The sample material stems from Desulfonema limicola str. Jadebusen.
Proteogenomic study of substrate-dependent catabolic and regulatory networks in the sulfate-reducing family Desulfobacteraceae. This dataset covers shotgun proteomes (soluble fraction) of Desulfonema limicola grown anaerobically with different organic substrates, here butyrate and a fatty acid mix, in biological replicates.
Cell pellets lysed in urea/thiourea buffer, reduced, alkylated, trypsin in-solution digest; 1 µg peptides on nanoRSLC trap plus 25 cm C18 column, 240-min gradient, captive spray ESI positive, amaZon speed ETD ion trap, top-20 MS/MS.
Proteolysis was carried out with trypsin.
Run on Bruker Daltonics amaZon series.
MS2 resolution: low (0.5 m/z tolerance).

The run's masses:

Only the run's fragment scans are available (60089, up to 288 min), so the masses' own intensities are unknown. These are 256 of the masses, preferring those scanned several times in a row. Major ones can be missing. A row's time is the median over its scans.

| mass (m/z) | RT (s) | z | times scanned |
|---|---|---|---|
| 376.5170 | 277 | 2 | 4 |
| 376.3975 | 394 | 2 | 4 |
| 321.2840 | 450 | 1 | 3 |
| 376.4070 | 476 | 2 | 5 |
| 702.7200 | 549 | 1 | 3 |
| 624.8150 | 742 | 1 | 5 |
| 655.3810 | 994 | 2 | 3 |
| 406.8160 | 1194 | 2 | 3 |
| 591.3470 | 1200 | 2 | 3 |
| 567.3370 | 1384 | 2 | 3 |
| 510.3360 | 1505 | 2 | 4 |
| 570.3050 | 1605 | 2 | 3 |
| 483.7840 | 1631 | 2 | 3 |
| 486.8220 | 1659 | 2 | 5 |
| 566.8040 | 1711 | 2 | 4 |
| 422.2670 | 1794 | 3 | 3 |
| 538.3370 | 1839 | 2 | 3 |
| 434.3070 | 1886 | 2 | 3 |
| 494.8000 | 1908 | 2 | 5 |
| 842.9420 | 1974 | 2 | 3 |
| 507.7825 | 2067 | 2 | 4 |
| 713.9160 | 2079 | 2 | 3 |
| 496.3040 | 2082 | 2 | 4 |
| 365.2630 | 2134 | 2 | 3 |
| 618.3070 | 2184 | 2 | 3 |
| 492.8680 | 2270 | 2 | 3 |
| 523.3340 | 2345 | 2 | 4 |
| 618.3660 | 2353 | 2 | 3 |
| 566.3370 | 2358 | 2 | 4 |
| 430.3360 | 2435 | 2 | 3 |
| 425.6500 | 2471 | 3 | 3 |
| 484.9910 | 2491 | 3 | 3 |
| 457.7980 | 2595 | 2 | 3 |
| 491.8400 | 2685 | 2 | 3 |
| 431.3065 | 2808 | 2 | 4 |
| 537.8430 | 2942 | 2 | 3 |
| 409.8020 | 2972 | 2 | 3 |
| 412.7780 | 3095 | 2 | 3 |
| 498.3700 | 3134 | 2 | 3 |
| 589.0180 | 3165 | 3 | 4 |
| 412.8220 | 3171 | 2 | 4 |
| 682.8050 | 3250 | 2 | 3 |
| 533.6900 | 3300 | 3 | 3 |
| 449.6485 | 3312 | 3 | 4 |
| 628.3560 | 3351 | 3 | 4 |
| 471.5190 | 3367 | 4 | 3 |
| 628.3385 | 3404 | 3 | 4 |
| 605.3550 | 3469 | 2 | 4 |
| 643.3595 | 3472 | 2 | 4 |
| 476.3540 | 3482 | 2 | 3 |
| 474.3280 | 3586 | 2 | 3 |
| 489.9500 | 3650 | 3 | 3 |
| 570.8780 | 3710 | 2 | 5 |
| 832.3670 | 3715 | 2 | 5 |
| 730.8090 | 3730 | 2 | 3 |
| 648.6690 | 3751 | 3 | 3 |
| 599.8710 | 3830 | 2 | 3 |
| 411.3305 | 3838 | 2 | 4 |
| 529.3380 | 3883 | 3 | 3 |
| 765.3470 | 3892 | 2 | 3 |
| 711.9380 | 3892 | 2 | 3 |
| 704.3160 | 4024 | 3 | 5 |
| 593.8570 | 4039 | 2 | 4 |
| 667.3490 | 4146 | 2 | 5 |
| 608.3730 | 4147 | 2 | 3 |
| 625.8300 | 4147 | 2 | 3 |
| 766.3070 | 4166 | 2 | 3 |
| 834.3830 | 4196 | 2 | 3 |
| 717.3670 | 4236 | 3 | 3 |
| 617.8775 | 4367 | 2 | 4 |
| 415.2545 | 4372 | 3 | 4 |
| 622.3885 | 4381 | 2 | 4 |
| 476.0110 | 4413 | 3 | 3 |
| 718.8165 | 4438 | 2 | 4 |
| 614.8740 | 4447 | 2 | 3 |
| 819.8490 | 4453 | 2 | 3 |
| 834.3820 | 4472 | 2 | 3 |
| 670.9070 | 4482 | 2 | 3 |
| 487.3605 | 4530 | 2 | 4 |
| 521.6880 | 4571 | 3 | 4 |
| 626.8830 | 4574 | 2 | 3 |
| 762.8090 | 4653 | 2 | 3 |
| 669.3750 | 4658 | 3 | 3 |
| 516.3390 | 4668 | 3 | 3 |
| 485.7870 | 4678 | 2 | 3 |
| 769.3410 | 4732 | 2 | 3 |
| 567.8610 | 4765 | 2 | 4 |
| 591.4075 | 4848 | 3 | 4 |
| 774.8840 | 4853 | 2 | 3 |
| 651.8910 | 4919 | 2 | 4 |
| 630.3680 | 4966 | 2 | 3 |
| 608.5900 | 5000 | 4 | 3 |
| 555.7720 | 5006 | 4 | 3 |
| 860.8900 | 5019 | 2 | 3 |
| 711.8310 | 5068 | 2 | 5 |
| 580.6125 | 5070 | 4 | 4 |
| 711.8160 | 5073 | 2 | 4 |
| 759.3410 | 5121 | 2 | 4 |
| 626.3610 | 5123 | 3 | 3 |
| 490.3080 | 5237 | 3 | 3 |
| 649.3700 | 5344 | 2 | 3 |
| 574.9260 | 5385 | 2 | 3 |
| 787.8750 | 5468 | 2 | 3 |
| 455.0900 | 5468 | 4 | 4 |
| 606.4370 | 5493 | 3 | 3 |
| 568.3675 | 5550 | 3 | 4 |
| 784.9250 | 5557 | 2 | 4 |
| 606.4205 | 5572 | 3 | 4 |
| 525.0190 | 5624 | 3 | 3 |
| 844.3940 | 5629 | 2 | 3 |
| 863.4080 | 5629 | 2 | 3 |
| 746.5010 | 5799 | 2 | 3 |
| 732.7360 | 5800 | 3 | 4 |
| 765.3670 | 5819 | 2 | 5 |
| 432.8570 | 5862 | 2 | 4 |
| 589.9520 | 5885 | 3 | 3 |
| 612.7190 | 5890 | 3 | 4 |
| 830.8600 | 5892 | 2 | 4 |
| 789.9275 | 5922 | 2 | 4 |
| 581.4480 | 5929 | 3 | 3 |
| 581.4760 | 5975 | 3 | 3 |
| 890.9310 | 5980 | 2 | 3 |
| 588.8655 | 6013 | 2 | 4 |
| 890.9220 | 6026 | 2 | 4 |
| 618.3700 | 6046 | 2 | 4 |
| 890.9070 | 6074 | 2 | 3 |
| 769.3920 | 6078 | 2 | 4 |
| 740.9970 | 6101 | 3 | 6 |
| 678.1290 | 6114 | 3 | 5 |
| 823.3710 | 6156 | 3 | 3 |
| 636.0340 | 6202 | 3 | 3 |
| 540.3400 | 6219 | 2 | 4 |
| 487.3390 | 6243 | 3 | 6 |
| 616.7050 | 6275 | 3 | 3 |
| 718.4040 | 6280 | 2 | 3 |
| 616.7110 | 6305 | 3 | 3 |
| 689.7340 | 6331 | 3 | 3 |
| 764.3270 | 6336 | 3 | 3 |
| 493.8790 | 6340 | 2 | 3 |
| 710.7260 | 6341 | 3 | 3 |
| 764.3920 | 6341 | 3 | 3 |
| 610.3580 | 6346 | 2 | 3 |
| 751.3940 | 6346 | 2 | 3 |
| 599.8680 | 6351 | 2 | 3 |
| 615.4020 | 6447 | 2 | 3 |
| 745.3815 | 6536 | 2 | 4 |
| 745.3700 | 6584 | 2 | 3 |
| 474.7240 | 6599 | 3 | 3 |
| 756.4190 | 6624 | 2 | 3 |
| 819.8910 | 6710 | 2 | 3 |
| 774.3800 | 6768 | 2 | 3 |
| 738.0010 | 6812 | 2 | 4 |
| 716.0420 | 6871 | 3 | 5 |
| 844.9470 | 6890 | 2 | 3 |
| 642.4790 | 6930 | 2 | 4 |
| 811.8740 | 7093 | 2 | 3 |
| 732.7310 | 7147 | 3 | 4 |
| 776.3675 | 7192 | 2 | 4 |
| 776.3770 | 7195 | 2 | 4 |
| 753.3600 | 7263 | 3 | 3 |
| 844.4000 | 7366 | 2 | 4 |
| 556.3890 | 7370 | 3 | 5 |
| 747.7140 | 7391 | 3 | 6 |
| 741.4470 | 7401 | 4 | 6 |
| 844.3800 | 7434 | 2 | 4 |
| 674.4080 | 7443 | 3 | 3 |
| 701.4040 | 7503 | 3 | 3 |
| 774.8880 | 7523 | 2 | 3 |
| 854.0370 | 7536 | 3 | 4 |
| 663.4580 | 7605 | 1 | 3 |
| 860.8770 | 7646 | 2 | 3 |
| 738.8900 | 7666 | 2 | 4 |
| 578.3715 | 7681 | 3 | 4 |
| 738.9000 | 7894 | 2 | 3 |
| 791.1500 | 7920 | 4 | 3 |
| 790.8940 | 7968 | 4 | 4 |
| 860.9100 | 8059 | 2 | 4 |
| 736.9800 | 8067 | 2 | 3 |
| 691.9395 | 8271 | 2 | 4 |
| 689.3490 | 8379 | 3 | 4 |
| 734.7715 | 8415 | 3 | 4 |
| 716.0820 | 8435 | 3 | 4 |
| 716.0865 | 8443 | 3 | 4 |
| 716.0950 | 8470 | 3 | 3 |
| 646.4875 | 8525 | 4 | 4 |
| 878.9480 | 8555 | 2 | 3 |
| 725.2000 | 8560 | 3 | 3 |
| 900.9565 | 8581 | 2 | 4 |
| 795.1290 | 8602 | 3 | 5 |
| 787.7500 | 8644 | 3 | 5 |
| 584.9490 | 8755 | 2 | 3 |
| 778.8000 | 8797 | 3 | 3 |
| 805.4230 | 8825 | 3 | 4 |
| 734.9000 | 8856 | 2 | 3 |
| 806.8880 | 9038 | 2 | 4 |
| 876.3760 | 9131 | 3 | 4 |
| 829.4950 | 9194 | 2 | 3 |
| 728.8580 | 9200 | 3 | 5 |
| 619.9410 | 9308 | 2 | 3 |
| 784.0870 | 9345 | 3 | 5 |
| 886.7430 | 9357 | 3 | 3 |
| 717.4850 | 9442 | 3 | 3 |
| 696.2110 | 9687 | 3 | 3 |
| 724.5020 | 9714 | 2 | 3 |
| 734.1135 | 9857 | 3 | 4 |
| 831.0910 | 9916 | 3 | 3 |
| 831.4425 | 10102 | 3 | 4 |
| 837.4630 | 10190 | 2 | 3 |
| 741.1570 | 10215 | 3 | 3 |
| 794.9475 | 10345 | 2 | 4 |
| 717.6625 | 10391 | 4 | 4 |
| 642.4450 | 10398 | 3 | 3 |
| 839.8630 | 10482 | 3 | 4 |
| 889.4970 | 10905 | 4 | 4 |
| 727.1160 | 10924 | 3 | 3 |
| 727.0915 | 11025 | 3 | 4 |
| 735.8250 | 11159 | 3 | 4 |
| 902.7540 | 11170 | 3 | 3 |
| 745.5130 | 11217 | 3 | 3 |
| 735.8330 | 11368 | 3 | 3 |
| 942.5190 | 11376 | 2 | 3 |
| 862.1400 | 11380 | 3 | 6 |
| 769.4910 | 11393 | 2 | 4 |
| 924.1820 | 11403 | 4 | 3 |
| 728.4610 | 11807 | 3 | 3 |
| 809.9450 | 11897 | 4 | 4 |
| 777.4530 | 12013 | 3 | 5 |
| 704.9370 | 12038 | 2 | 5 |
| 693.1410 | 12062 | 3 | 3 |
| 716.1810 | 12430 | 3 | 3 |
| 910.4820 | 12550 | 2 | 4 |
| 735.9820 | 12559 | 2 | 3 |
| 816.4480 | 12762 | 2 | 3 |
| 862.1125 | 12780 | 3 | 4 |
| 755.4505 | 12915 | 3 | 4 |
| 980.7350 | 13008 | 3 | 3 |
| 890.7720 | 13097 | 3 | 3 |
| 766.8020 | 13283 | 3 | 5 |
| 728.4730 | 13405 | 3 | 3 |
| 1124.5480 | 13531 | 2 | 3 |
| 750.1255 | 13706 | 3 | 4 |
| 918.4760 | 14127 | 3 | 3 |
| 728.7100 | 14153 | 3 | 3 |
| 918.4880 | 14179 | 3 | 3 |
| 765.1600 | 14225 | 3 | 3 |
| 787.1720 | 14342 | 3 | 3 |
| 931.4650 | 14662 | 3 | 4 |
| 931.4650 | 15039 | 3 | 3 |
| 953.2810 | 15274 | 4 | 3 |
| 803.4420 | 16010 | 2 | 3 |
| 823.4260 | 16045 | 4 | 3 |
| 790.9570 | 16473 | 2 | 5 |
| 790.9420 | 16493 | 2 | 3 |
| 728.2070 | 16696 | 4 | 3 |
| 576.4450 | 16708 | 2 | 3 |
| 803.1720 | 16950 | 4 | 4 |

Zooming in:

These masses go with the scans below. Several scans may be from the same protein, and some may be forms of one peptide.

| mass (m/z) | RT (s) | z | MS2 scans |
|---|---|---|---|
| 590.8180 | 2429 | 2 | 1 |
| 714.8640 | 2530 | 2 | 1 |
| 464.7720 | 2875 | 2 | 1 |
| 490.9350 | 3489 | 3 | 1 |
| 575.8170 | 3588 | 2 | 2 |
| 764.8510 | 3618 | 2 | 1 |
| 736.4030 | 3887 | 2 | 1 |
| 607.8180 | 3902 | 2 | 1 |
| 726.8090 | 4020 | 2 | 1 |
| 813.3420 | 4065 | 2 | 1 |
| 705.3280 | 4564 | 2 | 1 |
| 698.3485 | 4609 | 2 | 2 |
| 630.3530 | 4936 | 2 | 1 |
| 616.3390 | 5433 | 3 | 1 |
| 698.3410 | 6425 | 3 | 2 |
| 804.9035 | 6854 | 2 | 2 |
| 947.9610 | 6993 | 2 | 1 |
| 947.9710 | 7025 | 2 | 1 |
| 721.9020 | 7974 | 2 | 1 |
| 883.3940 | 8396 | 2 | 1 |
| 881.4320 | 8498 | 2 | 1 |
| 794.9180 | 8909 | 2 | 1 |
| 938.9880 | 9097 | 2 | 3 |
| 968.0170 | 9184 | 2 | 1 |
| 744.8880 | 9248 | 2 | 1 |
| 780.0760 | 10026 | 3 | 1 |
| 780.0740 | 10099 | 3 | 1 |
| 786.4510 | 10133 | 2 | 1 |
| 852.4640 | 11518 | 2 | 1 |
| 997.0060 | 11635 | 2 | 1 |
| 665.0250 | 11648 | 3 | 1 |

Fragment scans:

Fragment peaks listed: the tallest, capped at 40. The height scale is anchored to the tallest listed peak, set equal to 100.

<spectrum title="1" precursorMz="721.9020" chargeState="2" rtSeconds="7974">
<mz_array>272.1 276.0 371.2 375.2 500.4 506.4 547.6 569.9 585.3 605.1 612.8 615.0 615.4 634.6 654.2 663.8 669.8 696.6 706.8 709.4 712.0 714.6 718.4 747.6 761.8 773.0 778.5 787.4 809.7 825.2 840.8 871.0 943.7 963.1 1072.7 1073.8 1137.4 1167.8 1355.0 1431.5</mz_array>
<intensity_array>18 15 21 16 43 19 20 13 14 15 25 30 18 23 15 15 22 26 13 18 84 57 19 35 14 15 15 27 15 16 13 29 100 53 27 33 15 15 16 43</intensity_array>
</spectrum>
Fragment assignments:
mz,ion
375.2,y3 +VTR
506.4,y4 +M
634.6,y5 +Q
747.6,y6 +L
943.7,y8 +PV
1072.7,y9 +E
615.0,y11++ +GV
272.1,b3 +TLG
371.2,b4 +V
500.4,b5 +E
696.6,b7 +PV
809.7,b8 +L
1167.8,b11 +QMV
Peptide matches:
  TLGVEPVLQMVTR | 0.99
Protein: Methylenetetrahydrofolate reductase (dnl_31820, A0A975B8C6)

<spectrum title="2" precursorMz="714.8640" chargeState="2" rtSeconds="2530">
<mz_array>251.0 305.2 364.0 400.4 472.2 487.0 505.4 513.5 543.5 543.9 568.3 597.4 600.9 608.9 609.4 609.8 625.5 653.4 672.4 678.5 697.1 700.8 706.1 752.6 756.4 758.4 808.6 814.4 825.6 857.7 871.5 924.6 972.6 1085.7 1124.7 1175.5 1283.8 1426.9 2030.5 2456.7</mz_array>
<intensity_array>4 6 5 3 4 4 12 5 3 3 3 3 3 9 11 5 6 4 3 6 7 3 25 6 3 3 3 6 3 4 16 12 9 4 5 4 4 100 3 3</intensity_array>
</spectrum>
Fragment assignments:
mz,ion
305.2,y3 +SAK
505.4,y5 +AE
814.4,y8 +HGD
871.5,y9 +G
972.6,y10 +T
487.0,y10++
1085.7,y11 +L
543.5,y11++
608.9,y12++ +M
752.6,b7
924.6,b9 +GD
1124.7,b11 +AE
597.4,b6-H2O
706.1,prec-H2O++
Peptide matches:
  VIMLTGHGDAESAK | 0.99
Protein: Two component system response regulator, CBS domain-containing (dnl_54230, A0A975BD17)

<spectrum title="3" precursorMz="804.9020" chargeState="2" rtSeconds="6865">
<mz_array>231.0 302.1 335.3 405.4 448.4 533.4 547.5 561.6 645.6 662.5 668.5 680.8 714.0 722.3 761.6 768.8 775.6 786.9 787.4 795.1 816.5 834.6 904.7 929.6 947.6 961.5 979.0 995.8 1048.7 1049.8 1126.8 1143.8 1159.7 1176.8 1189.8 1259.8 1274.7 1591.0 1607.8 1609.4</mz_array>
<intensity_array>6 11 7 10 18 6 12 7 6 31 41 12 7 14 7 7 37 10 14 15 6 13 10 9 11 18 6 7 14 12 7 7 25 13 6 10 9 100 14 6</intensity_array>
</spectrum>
Fragment assignments:
mz,ion
335.3,y2 +C[Carbamidomethyl]R
448.4,y3 +L
547.5,y4 +V
662.5,y5 +D
775.6,y6 +I
904.7,y7 +E
961.5,y8 +G
1048.7,y9 +S
1176.8,y10 +Q
680.8,y12++ +AL
561.6,b5
834.6,b8 +SGE
947.6,b9 +I
1274.7,b12 +DVL
1159.7,y10-NH3
816.5,b8-H2O
929.6,b9-H2O
1143.8,b11-H2O
405.4,a4
533.4,a5
Peptide matches:
  FTALQSGEIDVLC[Carbamidomethyl]R | 0.99
Protein: Amino acid ABC transporter, substrate-binding protein (dnl_03730, A0A975B3L5)

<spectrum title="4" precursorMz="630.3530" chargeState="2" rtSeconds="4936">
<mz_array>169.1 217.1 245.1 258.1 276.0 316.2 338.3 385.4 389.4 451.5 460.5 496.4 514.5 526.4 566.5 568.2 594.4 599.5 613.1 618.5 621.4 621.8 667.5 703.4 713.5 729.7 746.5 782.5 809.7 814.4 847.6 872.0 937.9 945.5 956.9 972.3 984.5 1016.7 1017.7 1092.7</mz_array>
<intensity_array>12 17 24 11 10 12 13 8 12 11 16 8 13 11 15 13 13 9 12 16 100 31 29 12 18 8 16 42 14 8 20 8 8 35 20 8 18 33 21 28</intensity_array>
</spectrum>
Fragment assignments:
mz,ion
389.4,y3 +IEK
460.5,y4 +A
618.5,y6 +AS
746.5,y7 +Q
847.6,y8 +T
514.5,b5
713.5,b7 +QA
496.4,b5-H2O
782.5,b8-H2O
385.4,a4
621.4,prec-H2O++
Peptide matches:
  ALDLTQASAIEK | 0.99
Protein: Malate dehydrogenase (mdh, A0A975B9P4)

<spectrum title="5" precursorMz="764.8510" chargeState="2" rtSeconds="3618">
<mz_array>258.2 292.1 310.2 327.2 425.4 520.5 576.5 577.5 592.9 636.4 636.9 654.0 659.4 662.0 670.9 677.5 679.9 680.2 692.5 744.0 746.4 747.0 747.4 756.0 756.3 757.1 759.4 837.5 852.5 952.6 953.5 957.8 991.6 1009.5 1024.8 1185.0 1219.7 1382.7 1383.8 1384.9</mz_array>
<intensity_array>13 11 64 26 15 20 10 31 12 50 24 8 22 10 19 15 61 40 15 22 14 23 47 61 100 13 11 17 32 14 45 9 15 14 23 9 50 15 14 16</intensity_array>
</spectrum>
Fragment assignments:
mz,ion
310.2,y2 +YK
520.5,y4 +PL
577.5,y5 +G
692.5,y6 +D
852.5,y7 +C[Carbamidomethyl]
953.5,y8 +T
1024.8,y9 +A
592.9,y10++ +C[Carbamidomethyl]
636.4,y11++ +S
679.9,y12++ +S
258.2,b3 +GIS
576.5,b6 +SC[Carbamidomethyl]A
677.5,b7 +T
837.5,b8 +C[Carbamidomethyl]
952.6,b9 +D
1009.5,b10 +G
1219.7,b12 +PL
1382.7,b13 +Y
327.2,b4-H2O
659.4,b7-H2O
991.6,b10-H2O
756.3,prec-H2O++
1383.8,b13 M+1
Peptide matches:
  GISSC[Carbamidomethyl]ATC[Carbamidomethyl]DGPLYK | 0.99
Protein: Thioredoxin reductase (trxB1, A0A975B551)

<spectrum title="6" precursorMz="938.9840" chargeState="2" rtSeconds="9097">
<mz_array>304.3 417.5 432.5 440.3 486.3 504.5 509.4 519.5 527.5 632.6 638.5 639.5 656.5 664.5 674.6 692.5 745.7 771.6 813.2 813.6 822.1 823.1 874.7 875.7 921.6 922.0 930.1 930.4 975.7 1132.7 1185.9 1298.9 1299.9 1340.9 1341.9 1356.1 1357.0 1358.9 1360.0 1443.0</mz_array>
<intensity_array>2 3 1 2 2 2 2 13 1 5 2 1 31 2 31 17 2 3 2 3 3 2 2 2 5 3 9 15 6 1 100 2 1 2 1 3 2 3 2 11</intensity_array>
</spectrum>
Fragment assignments:
mz,ion
304.3,y2 +ER
519.5,y4 +SQ
632.6,y5 +L
745.7,y6 +L
1185.9,y10
1356.1,y12 +GI
1443.0,y13 +S
822.1,y15++ +TV
692.5,b7
1358.9,b13
417.5,b4-H2O
504.5,b5-H2O
674.6,b7-H2O
1340.9,b13-H2O
664.5,a7
930.4,prec-H2O++
1357.0,y12 M+1
1360.0,b13 M+1
Peptide matches:
  FSTVSGIPITELLSQER | 0.99
Protein: Malate dehydrogenase (mdh, A0A975B9P4)

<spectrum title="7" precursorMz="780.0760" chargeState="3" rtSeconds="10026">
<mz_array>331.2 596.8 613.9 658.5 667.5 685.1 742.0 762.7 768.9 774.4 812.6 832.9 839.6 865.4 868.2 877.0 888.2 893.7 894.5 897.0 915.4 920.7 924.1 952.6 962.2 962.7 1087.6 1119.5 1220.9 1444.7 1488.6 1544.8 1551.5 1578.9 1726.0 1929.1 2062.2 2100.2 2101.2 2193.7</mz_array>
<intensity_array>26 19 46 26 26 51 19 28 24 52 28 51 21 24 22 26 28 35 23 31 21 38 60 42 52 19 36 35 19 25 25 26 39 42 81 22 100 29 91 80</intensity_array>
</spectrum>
Fragment assignments:
mz,ion
893.7,y8
1119.5,y10 +LI
868.2,y15++
962.2,y17++ +TS
888.2,b16++
924.1,b17++ +A
1087.6,b20-H2O++
915.4,b17-H2O++ or b17-NH3++
Peptide matches:
  TIAETSEFNLILITDNADVMK | 0.60
Protein: Acetyl-CoA decarbonylase/synthase complex, subunit gamma (cdhE, A0A975B8R6), if the peptide is right

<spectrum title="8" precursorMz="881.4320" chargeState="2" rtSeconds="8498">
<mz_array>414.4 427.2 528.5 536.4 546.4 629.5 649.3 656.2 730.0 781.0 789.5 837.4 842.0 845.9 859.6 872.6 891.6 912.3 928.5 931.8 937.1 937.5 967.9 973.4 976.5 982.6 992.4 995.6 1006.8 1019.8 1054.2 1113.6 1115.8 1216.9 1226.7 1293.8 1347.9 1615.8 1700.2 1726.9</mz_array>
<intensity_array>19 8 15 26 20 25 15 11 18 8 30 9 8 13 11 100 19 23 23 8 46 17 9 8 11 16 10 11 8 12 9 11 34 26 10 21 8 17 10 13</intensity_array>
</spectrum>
Fragment assignments:
mz,ion
536.4,y4
1115.8,y9
1216.9,y10 +T
1347.9,y11 +M
789.5,y13++ +TE
546.4,b5
1113.6,b10
1226.7,b11 +I
1615.8,b14 +EEM
730.0,y12-H2O++
528.5,b5-H2O
629.5,b6-H2O
982.6,b9-H2O
Peptide matches:
  ALTEMTPQQIIEEMK | 0.99
Protein: NADH-quinone oxidoreductase, subunit F (nuoF, A0A975GFT3)

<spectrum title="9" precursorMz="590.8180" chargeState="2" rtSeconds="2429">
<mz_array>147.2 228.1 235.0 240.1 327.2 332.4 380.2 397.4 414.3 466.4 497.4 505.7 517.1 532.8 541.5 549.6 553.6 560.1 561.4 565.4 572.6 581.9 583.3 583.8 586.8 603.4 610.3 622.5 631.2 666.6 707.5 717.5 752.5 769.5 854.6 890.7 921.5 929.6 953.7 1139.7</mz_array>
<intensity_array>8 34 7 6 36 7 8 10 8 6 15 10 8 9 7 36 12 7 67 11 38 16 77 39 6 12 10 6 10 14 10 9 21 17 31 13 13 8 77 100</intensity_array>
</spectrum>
Fragment assignments:
mz,ion
147.2,y1 +K
565.4,y5
666.6,y6 +T
854.6,y8 +TS
953.7,y9 +V
541.5,y10++ +Q
228.1,b2 +VQ
327.2,b3 +V
497.4,b5-H2O
581.9,prec-H2O++
Peptide matches:
  VQVTSTPTYGK | 0.98
Protein: DNA-directed RNA polymerase subunit alpha (rpoA, A0A975B501)

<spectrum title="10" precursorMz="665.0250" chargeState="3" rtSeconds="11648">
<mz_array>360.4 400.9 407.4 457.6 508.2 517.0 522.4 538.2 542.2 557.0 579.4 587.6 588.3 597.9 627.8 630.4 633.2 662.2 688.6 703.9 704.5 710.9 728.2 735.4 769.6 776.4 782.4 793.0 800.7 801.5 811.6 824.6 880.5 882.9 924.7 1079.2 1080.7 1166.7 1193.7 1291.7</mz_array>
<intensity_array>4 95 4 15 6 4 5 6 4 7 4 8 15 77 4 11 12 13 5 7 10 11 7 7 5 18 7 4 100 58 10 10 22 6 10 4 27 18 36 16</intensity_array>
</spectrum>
Fragment assignments:
mz,ion
800.7,y8
400.9,y8++
457.6,y9++ +I
557.0,y11++ +AQ
630.4,y12++ +F
703.9,y13++ +F
587.6,b6
1080.7,b10
1193.7,b11 +I
880.5,b17++
801.5,y8 M+1
Peptide matches:
  VMALGDFFAQIPGADILSK | 0.90
Protein: Stress response protein (dnl_33180, A0A975GH78)

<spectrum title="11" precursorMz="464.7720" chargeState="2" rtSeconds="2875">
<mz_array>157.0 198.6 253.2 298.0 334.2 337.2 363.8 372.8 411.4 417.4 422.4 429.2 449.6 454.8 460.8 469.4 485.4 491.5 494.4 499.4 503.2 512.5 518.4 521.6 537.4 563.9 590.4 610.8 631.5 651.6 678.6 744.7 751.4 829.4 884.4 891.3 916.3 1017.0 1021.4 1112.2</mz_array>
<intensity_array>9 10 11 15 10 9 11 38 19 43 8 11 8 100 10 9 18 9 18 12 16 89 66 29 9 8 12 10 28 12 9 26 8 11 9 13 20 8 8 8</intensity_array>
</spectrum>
Fragment assignments:
mz,ion
417.4,y4
518.4,y5 +T
631.5,y6 +I
744.7,y7 +I
372.8,y7++
411.4,b4
512.5,b5 +T
494.4,b5-H2O
Peptide matches:
  ALIITGQGR | 0.99
Protein: Enoyl-CoA hydratase/isomerase (dnl_35820, A0A975GHC1)

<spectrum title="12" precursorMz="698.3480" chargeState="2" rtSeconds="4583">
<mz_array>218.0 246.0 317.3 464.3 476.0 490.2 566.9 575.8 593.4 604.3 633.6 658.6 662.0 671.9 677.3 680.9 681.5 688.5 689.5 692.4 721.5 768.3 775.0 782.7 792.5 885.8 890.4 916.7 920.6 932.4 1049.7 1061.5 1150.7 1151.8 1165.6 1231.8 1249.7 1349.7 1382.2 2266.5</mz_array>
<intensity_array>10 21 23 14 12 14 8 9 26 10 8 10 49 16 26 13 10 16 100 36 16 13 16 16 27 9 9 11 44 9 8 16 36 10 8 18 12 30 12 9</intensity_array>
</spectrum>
Fragment assignments:
mz,ion
317.3,y3 +GLK
464.3,y4 +F
593.4,y5 +E
721.5,y6 +Q
792.5,y7 +A
920.6,y8 +Q
1049.7,y9 +E
1150.7,y10 +T
575.8,y10++
246.0,b2 +NM
476.0,b4 +TE
604.3,b5 +Q
932.4,b8 +AQE
1249.7,b11 +FGL
566.9,y10-H2O++
1061.5,b9-H2O
1231.8,b11-H2O
218.0,a2
689.5,prec-H2O++
1151.8,y10 M+1
Peptide matches:
  NMTEQAQEFGLK | 0.99
Protein: Thioredoxin reductase (trxB1, A0A975B551)

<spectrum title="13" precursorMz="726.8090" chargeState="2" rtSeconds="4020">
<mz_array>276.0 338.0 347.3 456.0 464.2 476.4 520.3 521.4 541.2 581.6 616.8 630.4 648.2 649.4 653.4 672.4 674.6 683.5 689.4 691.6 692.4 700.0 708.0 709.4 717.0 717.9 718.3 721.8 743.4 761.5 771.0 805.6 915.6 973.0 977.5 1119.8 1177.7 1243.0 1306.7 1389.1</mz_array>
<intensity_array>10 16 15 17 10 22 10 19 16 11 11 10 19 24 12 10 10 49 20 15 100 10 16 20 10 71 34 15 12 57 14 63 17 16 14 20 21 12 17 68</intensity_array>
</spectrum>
Fragment assignments:
mz,ion
347.3,y3 +AEK
476.4,y4 +E
692.4,y6 +SE
805.6,y7 +I
1119.8,y9 +WQ
653.4,y11++ +AD
520.3,b4
648.2,b5 +Q
761.5,b6 +I
977.5,b8 +SE
1177.7,b10 +EA
1306.7,b11 +E
338.0,y6-H2O++
915.6,y8-H2O
630.4,b5-H2O
743.4,b6-H2O
717.9,prec-H2O++
Peptide matches:
  M[Oxidation]ADWQISEEAEK | 0.99
Protein: Formate--tetrahydrofolate ligase (fhs, A0A975GHH4)

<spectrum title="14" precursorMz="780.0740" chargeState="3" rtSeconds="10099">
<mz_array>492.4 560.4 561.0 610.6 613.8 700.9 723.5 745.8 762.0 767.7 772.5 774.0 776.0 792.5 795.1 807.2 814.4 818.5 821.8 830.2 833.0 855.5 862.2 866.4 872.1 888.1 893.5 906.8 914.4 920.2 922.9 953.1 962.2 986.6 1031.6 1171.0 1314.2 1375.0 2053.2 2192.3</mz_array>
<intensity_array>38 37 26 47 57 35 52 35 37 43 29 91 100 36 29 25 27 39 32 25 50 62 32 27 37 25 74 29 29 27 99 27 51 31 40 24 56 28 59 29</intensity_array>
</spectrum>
Fragment assignments:
mz,ion
492.4,y4
792.5,y7 +DNA
893.5,y8 +T
560.4,y10++ +LI
2053.2,y18
610.6,b11++
723.5,b13++ +LI
774.0,b14++ +T
2192.3,b20
795.1,y14-H2O++
Peptide matches:
  TIAETSEFNLILITDNADVMK | 0.90
Protein: Acetyl-CoA decarbonylase/synthase complex, subunit gamma (cdhE, A0A975B8R6)

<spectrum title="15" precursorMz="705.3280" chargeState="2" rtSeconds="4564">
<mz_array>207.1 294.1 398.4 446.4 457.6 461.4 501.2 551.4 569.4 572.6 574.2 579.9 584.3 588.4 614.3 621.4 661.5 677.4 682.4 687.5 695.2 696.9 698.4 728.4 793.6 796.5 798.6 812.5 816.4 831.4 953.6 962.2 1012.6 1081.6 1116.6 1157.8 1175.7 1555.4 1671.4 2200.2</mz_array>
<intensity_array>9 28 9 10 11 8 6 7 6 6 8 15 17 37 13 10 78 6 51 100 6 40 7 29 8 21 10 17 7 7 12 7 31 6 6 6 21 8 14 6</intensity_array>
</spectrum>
Fragment assignments:
mz,ion
294.1,y2 +FK
457.6,y3 +Y
682.4,y5 +PQ
796.5,y6 +N
1012.6,y8 +DT
1175.7,y9 +Y
588.4,y9++
398.4,b3 +AYY
614.3,b5 +DT
728.4,b6 +N
953.6,b8 +PQ
1116.6,b9 +Y
1157.8,y9-H2O
207.1,a2
Peptide matches:
  AYYDTNPQYFK | 0.99
Protein: peptidylprolyl isomerase (dnl_37150, A0A975B9M1)

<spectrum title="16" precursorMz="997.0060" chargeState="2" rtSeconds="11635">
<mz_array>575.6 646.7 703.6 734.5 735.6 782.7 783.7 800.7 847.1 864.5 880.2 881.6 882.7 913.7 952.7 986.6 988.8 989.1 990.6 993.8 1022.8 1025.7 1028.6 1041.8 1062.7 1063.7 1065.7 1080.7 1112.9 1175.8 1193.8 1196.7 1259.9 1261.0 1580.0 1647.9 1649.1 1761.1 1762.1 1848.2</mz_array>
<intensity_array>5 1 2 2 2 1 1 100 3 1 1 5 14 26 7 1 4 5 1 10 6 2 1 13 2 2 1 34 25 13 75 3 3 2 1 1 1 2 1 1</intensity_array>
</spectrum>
Same neutral mass as scan 10, at another charge and at about the same time. The peaks in common include scan 10's b10, b11 and y8.
Fragment assignments:
mz,ion
575.6,y5
703.6,y7 +GA
800.7,y8 +P
913.7,y9 +I
1041.8,y10 +Q
1112.9,y11 +A
1259.9,y12 +F
734.5,b7
881.6,b8 +F
952.7,b9 +A
1080.7,b10 +Q
1193.8,b11 +I
1062.7,b10-H2O
1063.7,b10-NH3
1175.8,b11-H2O
1261.0,y12 M+1
Peptide matches:
  VMALGDFFAQIPGADILSK | 0.90
Protein: Stress response protein (dnl_33180, A0A975GH78)

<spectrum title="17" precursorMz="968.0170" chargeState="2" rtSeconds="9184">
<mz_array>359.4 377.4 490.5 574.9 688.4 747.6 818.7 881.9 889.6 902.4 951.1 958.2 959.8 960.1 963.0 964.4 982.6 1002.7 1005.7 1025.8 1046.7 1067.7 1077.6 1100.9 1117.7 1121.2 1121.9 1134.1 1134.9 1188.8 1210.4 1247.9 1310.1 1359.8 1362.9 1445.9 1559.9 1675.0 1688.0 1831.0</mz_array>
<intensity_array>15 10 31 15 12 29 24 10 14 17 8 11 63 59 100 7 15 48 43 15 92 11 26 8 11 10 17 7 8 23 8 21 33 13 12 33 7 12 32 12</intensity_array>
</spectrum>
Fragment assignments:
mz,ion
377.4,y3 +ETK
490.5,y4 +L
747.6,y7 +DAA
818.7,y8 +A
1046.7,y10 +DI
1247.9,y12 +NS
688.4,b7
889.6,b9 +NS
1117.7,b11 +DI
1188.8,b12 +A
1445.9,b15 +DAA
1688.0,b17 +LE
359.4,y3-H2O
Peptide matches:
  TAFAAIINSDIADAALETK | 0.99
Protein: Acetyl-CoA decarbonylase/synthase complex, subunit gamma (cdhE, A0A975B8R6)

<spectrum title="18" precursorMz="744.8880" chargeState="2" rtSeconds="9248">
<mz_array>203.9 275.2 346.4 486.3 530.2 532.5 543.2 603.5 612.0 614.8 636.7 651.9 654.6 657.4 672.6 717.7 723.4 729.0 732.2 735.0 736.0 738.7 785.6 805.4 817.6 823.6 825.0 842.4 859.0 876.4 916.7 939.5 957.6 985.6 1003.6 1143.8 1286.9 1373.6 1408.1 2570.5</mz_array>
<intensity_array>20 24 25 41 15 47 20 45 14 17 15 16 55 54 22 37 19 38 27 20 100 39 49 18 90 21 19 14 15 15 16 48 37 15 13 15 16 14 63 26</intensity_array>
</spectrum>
Fragment assignments:
mz,ion
275.2,y3 +AGK
346.4,y4 +A
532.5,y5 +W
603.5,y6 +A
817.6,y8 +LT
916.7,y9 +V
1003.6,y10 +S
651.9,y13++ +EGL
486.3,b5
672.6,b7 +SV
785.6,b8 +L
957.6,b10 +TA
1143.8,b11 +W
985.6,y10-H2O
939.5,b10-H2O
736.0,prec-H2O++
Peptide matches:
  DAEGLSVLTAWAAGK | 0.99
Protein: Acetyl-CoA decarbonylase/synthase complex, subunit gamma (cdhE, A0A975B8R6)

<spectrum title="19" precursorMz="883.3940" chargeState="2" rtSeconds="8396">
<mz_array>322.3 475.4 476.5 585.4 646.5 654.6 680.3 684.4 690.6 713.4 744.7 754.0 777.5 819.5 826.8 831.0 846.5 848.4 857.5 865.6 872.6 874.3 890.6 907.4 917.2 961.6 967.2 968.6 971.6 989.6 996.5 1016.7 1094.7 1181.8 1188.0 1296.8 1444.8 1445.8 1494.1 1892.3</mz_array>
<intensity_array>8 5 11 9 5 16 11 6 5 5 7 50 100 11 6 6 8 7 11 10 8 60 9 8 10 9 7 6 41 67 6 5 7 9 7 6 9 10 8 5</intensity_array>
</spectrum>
Fragment assignments:
mz,ion
322.3,y2 +FR
680.3,y6
777.5,y7 +P
890.6,y8 +L
1094.7,y10 +GF
1181.8,y11 +S
1296.8,y12 +D
754.0,y14++ +PI
819.5,y15++ +M
585.4,b6
989.6,b10
1444.8,b15
872.6,y8-H2O
654.6,b7-H2O
971.6,b10-H2O
961.6,a10
874.3,prec-H2O++
1445.8,b15 M+1
Peptide matches:
  AGMPIDSGFLPGADDFR | 0.99
Protein: ZU5 domain-containing protein (dnl_38940, A0A975B9S7)

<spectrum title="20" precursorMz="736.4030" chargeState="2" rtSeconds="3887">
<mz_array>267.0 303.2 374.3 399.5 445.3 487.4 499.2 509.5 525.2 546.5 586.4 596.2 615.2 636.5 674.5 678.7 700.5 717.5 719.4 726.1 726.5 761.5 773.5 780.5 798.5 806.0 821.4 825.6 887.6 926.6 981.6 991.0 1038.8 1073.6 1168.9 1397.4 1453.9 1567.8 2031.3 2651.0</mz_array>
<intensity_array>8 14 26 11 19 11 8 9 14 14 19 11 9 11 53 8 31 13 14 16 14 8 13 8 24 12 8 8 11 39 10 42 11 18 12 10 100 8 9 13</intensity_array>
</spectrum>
Fragment assignments:
mz,ion
303.2,y2 +QR
374.3,y3 +A
445.3,y4 +A
546.5,y5 +T
674.5,y7 +GA
773.5,y8 +V
1073.6,y12
636.5,y14++ +VV
399.5,b4
798.5,b9
926.6,b11 +GA
780.5,b9-H2O
499.2,a6
Peptide matches:
  VTVVGAGN[Deamidated]VGATAAQR | 0.70
Protein: Malate dehydrogenase (mdh, A0A975B9P4), if the peptide is right

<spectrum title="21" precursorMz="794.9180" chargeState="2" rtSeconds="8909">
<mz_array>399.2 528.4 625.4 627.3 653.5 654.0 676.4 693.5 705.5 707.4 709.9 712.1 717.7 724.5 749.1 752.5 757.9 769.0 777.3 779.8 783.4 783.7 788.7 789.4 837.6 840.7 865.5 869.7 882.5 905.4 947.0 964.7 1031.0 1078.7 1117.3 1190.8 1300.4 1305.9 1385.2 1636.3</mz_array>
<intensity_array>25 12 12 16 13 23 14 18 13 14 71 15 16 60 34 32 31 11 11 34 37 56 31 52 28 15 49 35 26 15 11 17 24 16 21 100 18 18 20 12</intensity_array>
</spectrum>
Fragment assignments:
mz,ion
752.5,y6
865.5,y7 +I
964.7,y8 +V
1190.8,y10 +PE
1305.9,y11 +D
653.5,y11++
709.9,y12++ +I
399.2,b4
625.4,b6 +PE
724.5,b7 +V
837.6,b8 +I
Peptide matches:
  GIIDPEVIDDYIAR | 0.90
Protein: NADH-quinone oxidoreductase, subunit F (nuoF, A0A975GFT3)

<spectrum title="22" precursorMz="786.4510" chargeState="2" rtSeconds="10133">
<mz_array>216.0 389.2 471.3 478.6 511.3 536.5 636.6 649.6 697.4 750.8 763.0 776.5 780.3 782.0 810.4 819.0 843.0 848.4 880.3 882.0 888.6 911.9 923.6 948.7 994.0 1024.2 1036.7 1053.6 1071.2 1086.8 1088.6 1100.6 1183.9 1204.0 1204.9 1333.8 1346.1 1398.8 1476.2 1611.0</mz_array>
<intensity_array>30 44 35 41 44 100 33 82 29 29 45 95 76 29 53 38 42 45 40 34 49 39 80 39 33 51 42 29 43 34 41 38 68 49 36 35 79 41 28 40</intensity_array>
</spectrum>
Fragment assignments:
mz,ion
389.2,y3 +LEK
536.5,y4 +F
649.6,y5 +L
1204.0,y11
750.8,y14++ +PTV
511.3,b6
697.4,b8 +GE
810.4,b9 +L
923.6,b10 +L
1036.7,b11 +L
1183.9,b12 +F
1204.9,y11 M+1
Peptide matches:
  APTVAAGELLLFLEK | 0.99
Protein: LAO/AO transport system ATPase (argK, A0A975B600)

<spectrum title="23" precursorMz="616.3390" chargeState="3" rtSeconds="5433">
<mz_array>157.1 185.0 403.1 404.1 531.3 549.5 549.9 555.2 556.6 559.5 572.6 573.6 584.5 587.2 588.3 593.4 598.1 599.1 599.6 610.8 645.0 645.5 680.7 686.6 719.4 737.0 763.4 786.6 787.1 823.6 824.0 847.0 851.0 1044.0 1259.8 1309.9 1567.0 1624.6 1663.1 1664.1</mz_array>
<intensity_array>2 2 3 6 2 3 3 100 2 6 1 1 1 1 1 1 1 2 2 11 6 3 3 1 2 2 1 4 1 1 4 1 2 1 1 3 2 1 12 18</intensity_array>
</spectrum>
Fragment assignments:
mz,ion
559.5,y5
1663.1,y14
555.2,y14+++
185.0,b2 +AL
645.0,b11++
680.7,b12++ +A
Peptide matches:
  ALPEEYTKENLALVEK | 0.99
Protein: Formate--tetrahydrofolate ligase (fhs, A0A975GHH4)

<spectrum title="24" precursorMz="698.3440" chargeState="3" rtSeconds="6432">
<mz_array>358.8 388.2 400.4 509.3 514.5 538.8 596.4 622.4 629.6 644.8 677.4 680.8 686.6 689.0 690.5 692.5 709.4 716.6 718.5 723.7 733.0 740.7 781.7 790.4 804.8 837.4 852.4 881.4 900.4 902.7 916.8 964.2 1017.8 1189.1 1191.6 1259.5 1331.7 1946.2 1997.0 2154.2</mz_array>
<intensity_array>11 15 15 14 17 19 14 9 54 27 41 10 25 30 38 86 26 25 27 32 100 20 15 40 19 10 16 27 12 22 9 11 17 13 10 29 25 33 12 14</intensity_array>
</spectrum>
Fragment assignments:
mz,ion
629.6,y6
716.6,y7 +S
358.8,y7++
902.7,y8 +W
1017.8,y9 +D
509.3,y9++
644.8,y12++ +DGV
790.4,y15++ +YGA
514.5,b5
677.4,b6 +Y
538.8,b11++
1191.6,b12 +D
596.4,b12++
689.0,b13++ +W
733.0,b14++ +S
881.4,b17++ +PEA
680.8,y13++ or b13-H2O++
781.7,b15++ or y15-H2O++
692.5,prec-H2O+++
Peptide matches:
  IATEVYGADGVDWSPEANAK | 0.90
Protein: Formate--tetrahydrofolate ligase (fhs, A0A975GHH4)

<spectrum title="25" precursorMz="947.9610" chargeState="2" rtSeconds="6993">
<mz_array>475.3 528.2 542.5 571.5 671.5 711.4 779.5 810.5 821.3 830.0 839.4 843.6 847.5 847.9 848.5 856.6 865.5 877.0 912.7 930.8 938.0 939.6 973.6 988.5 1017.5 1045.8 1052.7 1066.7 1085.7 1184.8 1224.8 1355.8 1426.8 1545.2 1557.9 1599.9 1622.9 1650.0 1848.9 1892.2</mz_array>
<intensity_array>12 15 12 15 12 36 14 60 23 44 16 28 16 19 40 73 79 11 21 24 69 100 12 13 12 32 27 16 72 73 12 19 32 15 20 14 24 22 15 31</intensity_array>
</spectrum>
Fragment assignments:
mz,ion
711.4,y7
810.5,y8 +V
939.6,y9 +E
1052.7,y10 +L
1224.8,y12 +GD
1426.8,y14 +TT
1622.9,y16 +PV
671.5,b7
843.6,b9 +GD
1085.7,b11 +LE
1184.8,b12 +V
1355.8,b14 +GN
1557.9,b16 +AM
779.5,b16++
830.0,b17++ +T
865.5,b18++ +A
542.5,a6
Peptide matches:
  SGKPVTTGDLEVGNAMTAF | 0.99
Protein: Formate--tetrahydrofolate ligase (fhs, A0A975GHH4)

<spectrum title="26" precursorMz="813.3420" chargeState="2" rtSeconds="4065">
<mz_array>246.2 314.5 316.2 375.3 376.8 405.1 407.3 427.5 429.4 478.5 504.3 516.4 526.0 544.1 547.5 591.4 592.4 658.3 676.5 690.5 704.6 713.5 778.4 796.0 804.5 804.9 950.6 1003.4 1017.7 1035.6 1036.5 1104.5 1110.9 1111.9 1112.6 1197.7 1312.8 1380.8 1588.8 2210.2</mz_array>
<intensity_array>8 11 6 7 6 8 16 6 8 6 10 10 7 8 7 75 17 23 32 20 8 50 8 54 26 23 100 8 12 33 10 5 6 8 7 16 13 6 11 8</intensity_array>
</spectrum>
Fragment assignments:
mz,ion
246.2,y2 +AR
375.3,y3 +E
504.3,y4 +E
591.4,y5 +S
690.5,y6 +V
427.5,y7++ +Y
950.6,y8 +P
1197.7,y10 +SC[Carbamidomethyl]
1312.8,y11 +D
713.5,y12++ +L
429.4,b4
516.4,b5 +S
676.5,b6 +C[Carbamidomethyl]
1035.6,b9 +PYV
1380.8,b12 +SEE
704.6,y12-H2O++
658.3,b6-H2O
1017.7,b9-H2O
1104.5,b10-H2O
804.5,prec-H2O++
592.4,y5 M+1
1036.5,b9 M+1
Peptide matches:
  AELDSC[Carbamidomethyl]PYVSEEAR | 0.99
Protein: Acetyl-CoA decarbonylase/synthase complex, subunit gamma (cdhE, A0A975B8R6)

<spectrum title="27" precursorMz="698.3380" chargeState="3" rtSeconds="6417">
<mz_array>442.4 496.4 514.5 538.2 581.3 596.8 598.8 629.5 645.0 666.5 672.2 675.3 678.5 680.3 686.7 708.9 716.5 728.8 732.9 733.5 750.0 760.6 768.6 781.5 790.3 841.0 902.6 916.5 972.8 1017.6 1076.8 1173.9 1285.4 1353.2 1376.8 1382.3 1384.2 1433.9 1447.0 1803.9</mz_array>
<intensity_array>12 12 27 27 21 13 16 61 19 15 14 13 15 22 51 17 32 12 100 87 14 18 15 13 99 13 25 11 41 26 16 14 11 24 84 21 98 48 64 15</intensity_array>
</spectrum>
Same precursor as scan 24 and at about the same time. Shared peaks include scan 24's b5, b14++, y6, y7, y8, y9, y12++ and y15++.
Fragment assignments:
mz,ion
629.5,y6
716.5,y7 +S
902.6,y8 +W
1017.6,y9 +D
645.0,y12++ +DGV
708.9,y14++ +GA
790.3,y15++ +Y
514.5,b5
1076.8,b11
732.9,b14++ +DWS
496.4,b5-H2O
680.3,y13++ or b13-H2O++
781.5,b15++ or y15-H2O++
Peptide matches:
  IATEVYGADGVDWSPEANAK | 0.90
Protein: Formate--tetrahydrofolate ligase (fhs, A0A975GHH4)

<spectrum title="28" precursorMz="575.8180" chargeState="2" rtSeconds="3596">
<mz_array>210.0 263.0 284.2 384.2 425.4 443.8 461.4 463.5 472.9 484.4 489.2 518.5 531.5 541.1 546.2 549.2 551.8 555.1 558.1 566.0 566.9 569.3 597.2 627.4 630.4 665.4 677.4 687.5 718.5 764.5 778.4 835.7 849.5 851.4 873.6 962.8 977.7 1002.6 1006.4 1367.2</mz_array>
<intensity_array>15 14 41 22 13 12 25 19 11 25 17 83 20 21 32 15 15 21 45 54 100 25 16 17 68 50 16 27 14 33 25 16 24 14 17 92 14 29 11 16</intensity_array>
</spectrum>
Fragment assignments:
mz,ion
461.4,y4
518.5,y5 +G
665.4,y6 +F
764.5,y7 +V
835.7,y8 +A
977.7,y10 +AA
384.2,b5
630.4,b7 +VF
687.5,b8 +G
873.6,b10 +DA
Peptide matches:
  AVAAAVFGDAQK with an M+3 precursor | 0.99
Protein: Amino acid ABC transporter, substrate-binding protein (dnl_03730, A0A975B3L5)

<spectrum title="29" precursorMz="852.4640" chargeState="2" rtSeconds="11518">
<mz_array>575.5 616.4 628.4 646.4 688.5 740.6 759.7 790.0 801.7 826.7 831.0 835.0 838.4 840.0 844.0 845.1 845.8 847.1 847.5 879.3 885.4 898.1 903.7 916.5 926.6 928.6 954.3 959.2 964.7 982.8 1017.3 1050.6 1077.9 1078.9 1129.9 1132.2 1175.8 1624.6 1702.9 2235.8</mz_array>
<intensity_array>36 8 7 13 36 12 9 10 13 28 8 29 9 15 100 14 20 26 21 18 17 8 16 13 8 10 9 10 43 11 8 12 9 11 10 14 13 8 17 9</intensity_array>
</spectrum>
Fragment assignments:
mz,ion
575.5,y5
688.5,y6 +L
801.7,y7 +I
964.7,y8 +Y
1077.9,y9 +I
646.4,y11++ +DV
740.6,b7
903.7,b8 +Y
1129.9,b10 +IL
Peptide matches:
  IGLEDVIYILNNTAR | 0.90
Protein: Carboxypeptidase domain-containing protein (dnl_04350, A0A975B3Q5)

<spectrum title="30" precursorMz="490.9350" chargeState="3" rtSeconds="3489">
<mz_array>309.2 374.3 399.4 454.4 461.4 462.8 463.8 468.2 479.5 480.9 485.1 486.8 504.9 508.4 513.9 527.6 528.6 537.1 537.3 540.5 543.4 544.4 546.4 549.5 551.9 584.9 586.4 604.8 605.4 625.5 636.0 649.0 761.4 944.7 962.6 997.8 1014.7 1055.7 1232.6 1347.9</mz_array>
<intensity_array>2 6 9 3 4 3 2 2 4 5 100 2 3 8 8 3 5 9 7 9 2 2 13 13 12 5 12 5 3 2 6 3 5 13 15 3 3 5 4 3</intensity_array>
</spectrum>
Fragment assignments:
mz,ion
374.3,y3 +AQR
546.4,y5 +TA
309.2,y6++ +A
944.7,y10
508.4,y11++ +A
537.1,y12++ +G
586.4,y13++ +V
636.0,y14++ +V
527.6,b6
513.9,b12++
549.5,b13++ +A
584.9,b14++ +A
649.0,b15++ +Q
454.4,b11-H2O++
504.9,b12-H2O++
540.5,b13-H2O++
399.4,b4 or b9++
485.1,prec-H2O+++
Peptide matches:
  VTVVGAGNVGATAAQR | 0.99
Protein: Malate dehydrogenase (mdh, A0A975B9P4)

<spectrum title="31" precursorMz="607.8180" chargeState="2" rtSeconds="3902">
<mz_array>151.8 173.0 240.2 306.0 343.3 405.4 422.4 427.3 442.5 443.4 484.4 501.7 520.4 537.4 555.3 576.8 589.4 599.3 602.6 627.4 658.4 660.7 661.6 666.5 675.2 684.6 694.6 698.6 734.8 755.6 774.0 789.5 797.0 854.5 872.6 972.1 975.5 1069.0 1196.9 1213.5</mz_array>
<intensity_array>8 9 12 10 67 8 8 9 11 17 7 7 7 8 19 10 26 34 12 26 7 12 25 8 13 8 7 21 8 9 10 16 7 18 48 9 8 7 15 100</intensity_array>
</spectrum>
Fragment assignments:
mz,ion
343.3,y3 +PVK
442.5,y4 +V
589.4,y5 +F
789.5,y7 +EA
975.5,y9 +GE
240.2,b2 +[Gln->pyro-Glu]-QK
555.3,b5 +GEE
872.6,b8 +AFV
537.4,b5-H2O
854.5,b8-H2O
Peptide matches:
  [Gln->pyro-Glu]-QKGEEAFVPVK | 0.99
Protein: Stress response protein (dnl_33180, A0A975GH78)

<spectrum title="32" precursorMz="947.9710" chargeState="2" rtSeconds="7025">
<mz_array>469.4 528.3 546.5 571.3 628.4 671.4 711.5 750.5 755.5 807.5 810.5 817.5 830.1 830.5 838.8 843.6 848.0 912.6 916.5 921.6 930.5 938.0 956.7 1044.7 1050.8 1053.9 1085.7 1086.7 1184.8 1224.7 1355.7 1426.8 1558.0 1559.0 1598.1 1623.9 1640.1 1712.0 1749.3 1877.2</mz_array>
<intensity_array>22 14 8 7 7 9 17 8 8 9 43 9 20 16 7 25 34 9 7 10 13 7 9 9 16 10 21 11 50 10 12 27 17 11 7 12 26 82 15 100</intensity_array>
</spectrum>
The same precursor as scan 25. The peaks in common include scan 25's b11, b12, b14, b16, b17++, y7, y8 and y12.
Fragment assignments:
mz,ion
711.5,y7
810.5,y8 +V
1224.7,y12
671.4,b7
843.6,b9 +GD
956.7,b10 +L
1085.7,b11 +E
1184.8,b12 +V
1355.7,b14 +GN
1558.0,b16 +AM
830.1,b17++ +T
921.6,y9-H2O
1712.0,b18-H2O
469.4,y4 or b5
1426.8,y14 or b15
1086.7,b11 M+1
1559.0,b16 M+1
Peptide matches:
  SGKPVTTGDLEVGNAMTAF | 0.99
Protein: Formate--tetrahydrofolate ligase (fhs, A0A975GHH4)

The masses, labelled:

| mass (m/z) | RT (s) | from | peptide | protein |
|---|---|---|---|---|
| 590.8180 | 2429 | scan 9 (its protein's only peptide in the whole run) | VQVTSTPTYGK | rpoA (rests on one peptide) |
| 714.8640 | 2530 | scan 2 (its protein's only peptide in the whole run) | VIMLTGHGDAESAK | Two component system response regulator, CBS domain-containing (A0A975BD17) (rests on one peptide) |
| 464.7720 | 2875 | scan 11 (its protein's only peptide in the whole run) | ALIITGQGR | Enoyl-CoA hydratase/isomerase (A0A975GHC1) (rests on one peptide) |
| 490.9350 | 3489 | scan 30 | VTVVGAGNVGATAAQR | mdh |
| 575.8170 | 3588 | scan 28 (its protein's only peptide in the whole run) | AVAAAVFGDAQK with an M+3 precursor | Amino acid ABC transporter, substrate-binding protein (A0A975B3L5) (rests on one peptide) |
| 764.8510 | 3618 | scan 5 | GISSC[Carbamidomethyl]ATC[Carbamidomethyl]DGPLYK | trxB1 |
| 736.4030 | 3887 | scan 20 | VTVVGAGN[Deamidated]VGATAAQR (uncertain) | mdh, if the peptide is right |
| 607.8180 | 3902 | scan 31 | [Gln->pyro-Glu]-QKGEEAFVPVK | Stress response protein (A0A975GH78) |
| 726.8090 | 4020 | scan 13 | M[Oxidation]ADWQISEEAEK | fhs |
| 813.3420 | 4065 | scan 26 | AELDSC[Carbamidomethyl]PYVSEEAR | cdhE |
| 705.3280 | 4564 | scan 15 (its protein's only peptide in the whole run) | AYYDTNPQYFK | peptidylprolyl isomerase (A0A975B9M1) (rests on one peptide) |
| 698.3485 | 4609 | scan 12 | NMTEQAQEFGLK | trxB1 |
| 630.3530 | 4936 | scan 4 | ALDLTQASAIEK | mdh |
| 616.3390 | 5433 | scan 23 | ALPEEYTKENLALVEK | fhs |
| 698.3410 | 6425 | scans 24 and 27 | IATEVYGADGVDWSPEANAK | fhs |
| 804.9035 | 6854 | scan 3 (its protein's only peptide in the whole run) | FTALQSGEIDVLC[Carbamidomethyl]R | Amino acid ABC transporter, substrate-binding protein (A0A975B3L5) (rests on one peptide) |
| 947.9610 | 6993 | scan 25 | SGKPVTTGDLEVGNAMTAF | fhs |
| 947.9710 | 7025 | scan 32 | SGKPVTTGDLEVGNAMTAF | fhs |
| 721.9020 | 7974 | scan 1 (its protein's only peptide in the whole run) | TLGVEPVLQMVTR | Methylenetetrahydrofolate reductase (A0A975B8C6) (rests on one peptide) |
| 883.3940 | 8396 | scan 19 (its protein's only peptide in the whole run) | AGMPIDSGFLPGADDFR | ZU5 domain-containing protein (A0A975B9S7) (rests on one peptide) |
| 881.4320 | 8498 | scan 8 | ALTEMTPQQIIEEMK | nuoF |
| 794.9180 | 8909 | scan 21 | GIIDPEVIDDYIAR | nuoF |
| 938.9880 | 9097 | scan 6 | FSTVSGIPITELLSQER | mdh |
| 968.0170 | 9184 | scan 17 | TAFAAIINSDIADAALETK | cdhE |
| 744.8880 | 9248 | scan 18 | DAEGLSVLTAWAAGK | cdhE |
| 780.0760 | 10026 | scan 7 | TIAETSEFNLILITDNADVMK (uncertain) | cdhE, if the peptide is right |
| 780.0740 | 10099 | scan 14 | TIAETSEFNLILITDNADVMK | cdhE |
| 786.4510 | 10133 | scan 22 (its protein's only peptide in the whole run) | APTVAAGELLLFLEK | argK (rests on one peptide) |
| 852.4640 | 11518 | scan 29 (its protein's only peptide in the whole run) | IGLEDVIYILNNTAR | Carboxypeptidase domain-containing protein (A0A975B3Q5) (rests on one peptide) |
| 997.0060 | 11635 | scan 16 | VMALGDFFAQIPGADILSK | Stress response protein (A0A975GH78) |
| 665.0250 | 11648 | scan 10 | VMALGDFFAQIPGADILSK | Stress response protein (A0A975GH78) |

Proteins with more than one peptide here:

- Scans 3 and 28: 2 peptides of Amino acid ABC transporter, substrate-binding protein (dnl_03730, A0A975B3L5). These scans cover residues 68-79 and 91-104 of its 249 residues.
- Scans 4, 6 and 30: 3 peptides of Malate dehydrogenase (mdh, A0A975B9P4). These scans cover residues 5-20, 43-54 and 185-201 of its 310 residues. Scan 20 may belong here too.
- Scans 5 and 12: 2 peptides of Thioredoxin reductase (trxB1, A0A975B551). These scans cover residues 67-78 and 132-145 of its 308 residues.
- Scans 8 and 21: 2 peptides of NADH-quinone oxidoreductase, subunit F (nuoF, A0A975GFT3). These scans cover residues 124-137 and 146-160 of its 595 residues.
- Scans 10, 16 and 31: 2 peptides of Stress response protein (dnl_33180, A0A975GH78). These scans cover residues 12-22 and 170-188 of its 188 residues.
- Scans 13, 23, 24, 25, 27 and 32: 4 peptides of Formate--tetrahydrofolate ligase (fhs, A0A975GHH4). These scans cover residues 8-19, 251-269, 370-385 and 480-499 of its 587 residues.
- Scans 14, 17, 18 and 26: 4 peptides of Acetyl-CoA decarbonylase/synthase complex, subunit gamma (cdhE, A0A975B8R6). These scans cover residues 37-50, 92-110, 149-169 and 369-383 of its 447 residues. Scan 7 may belong here too.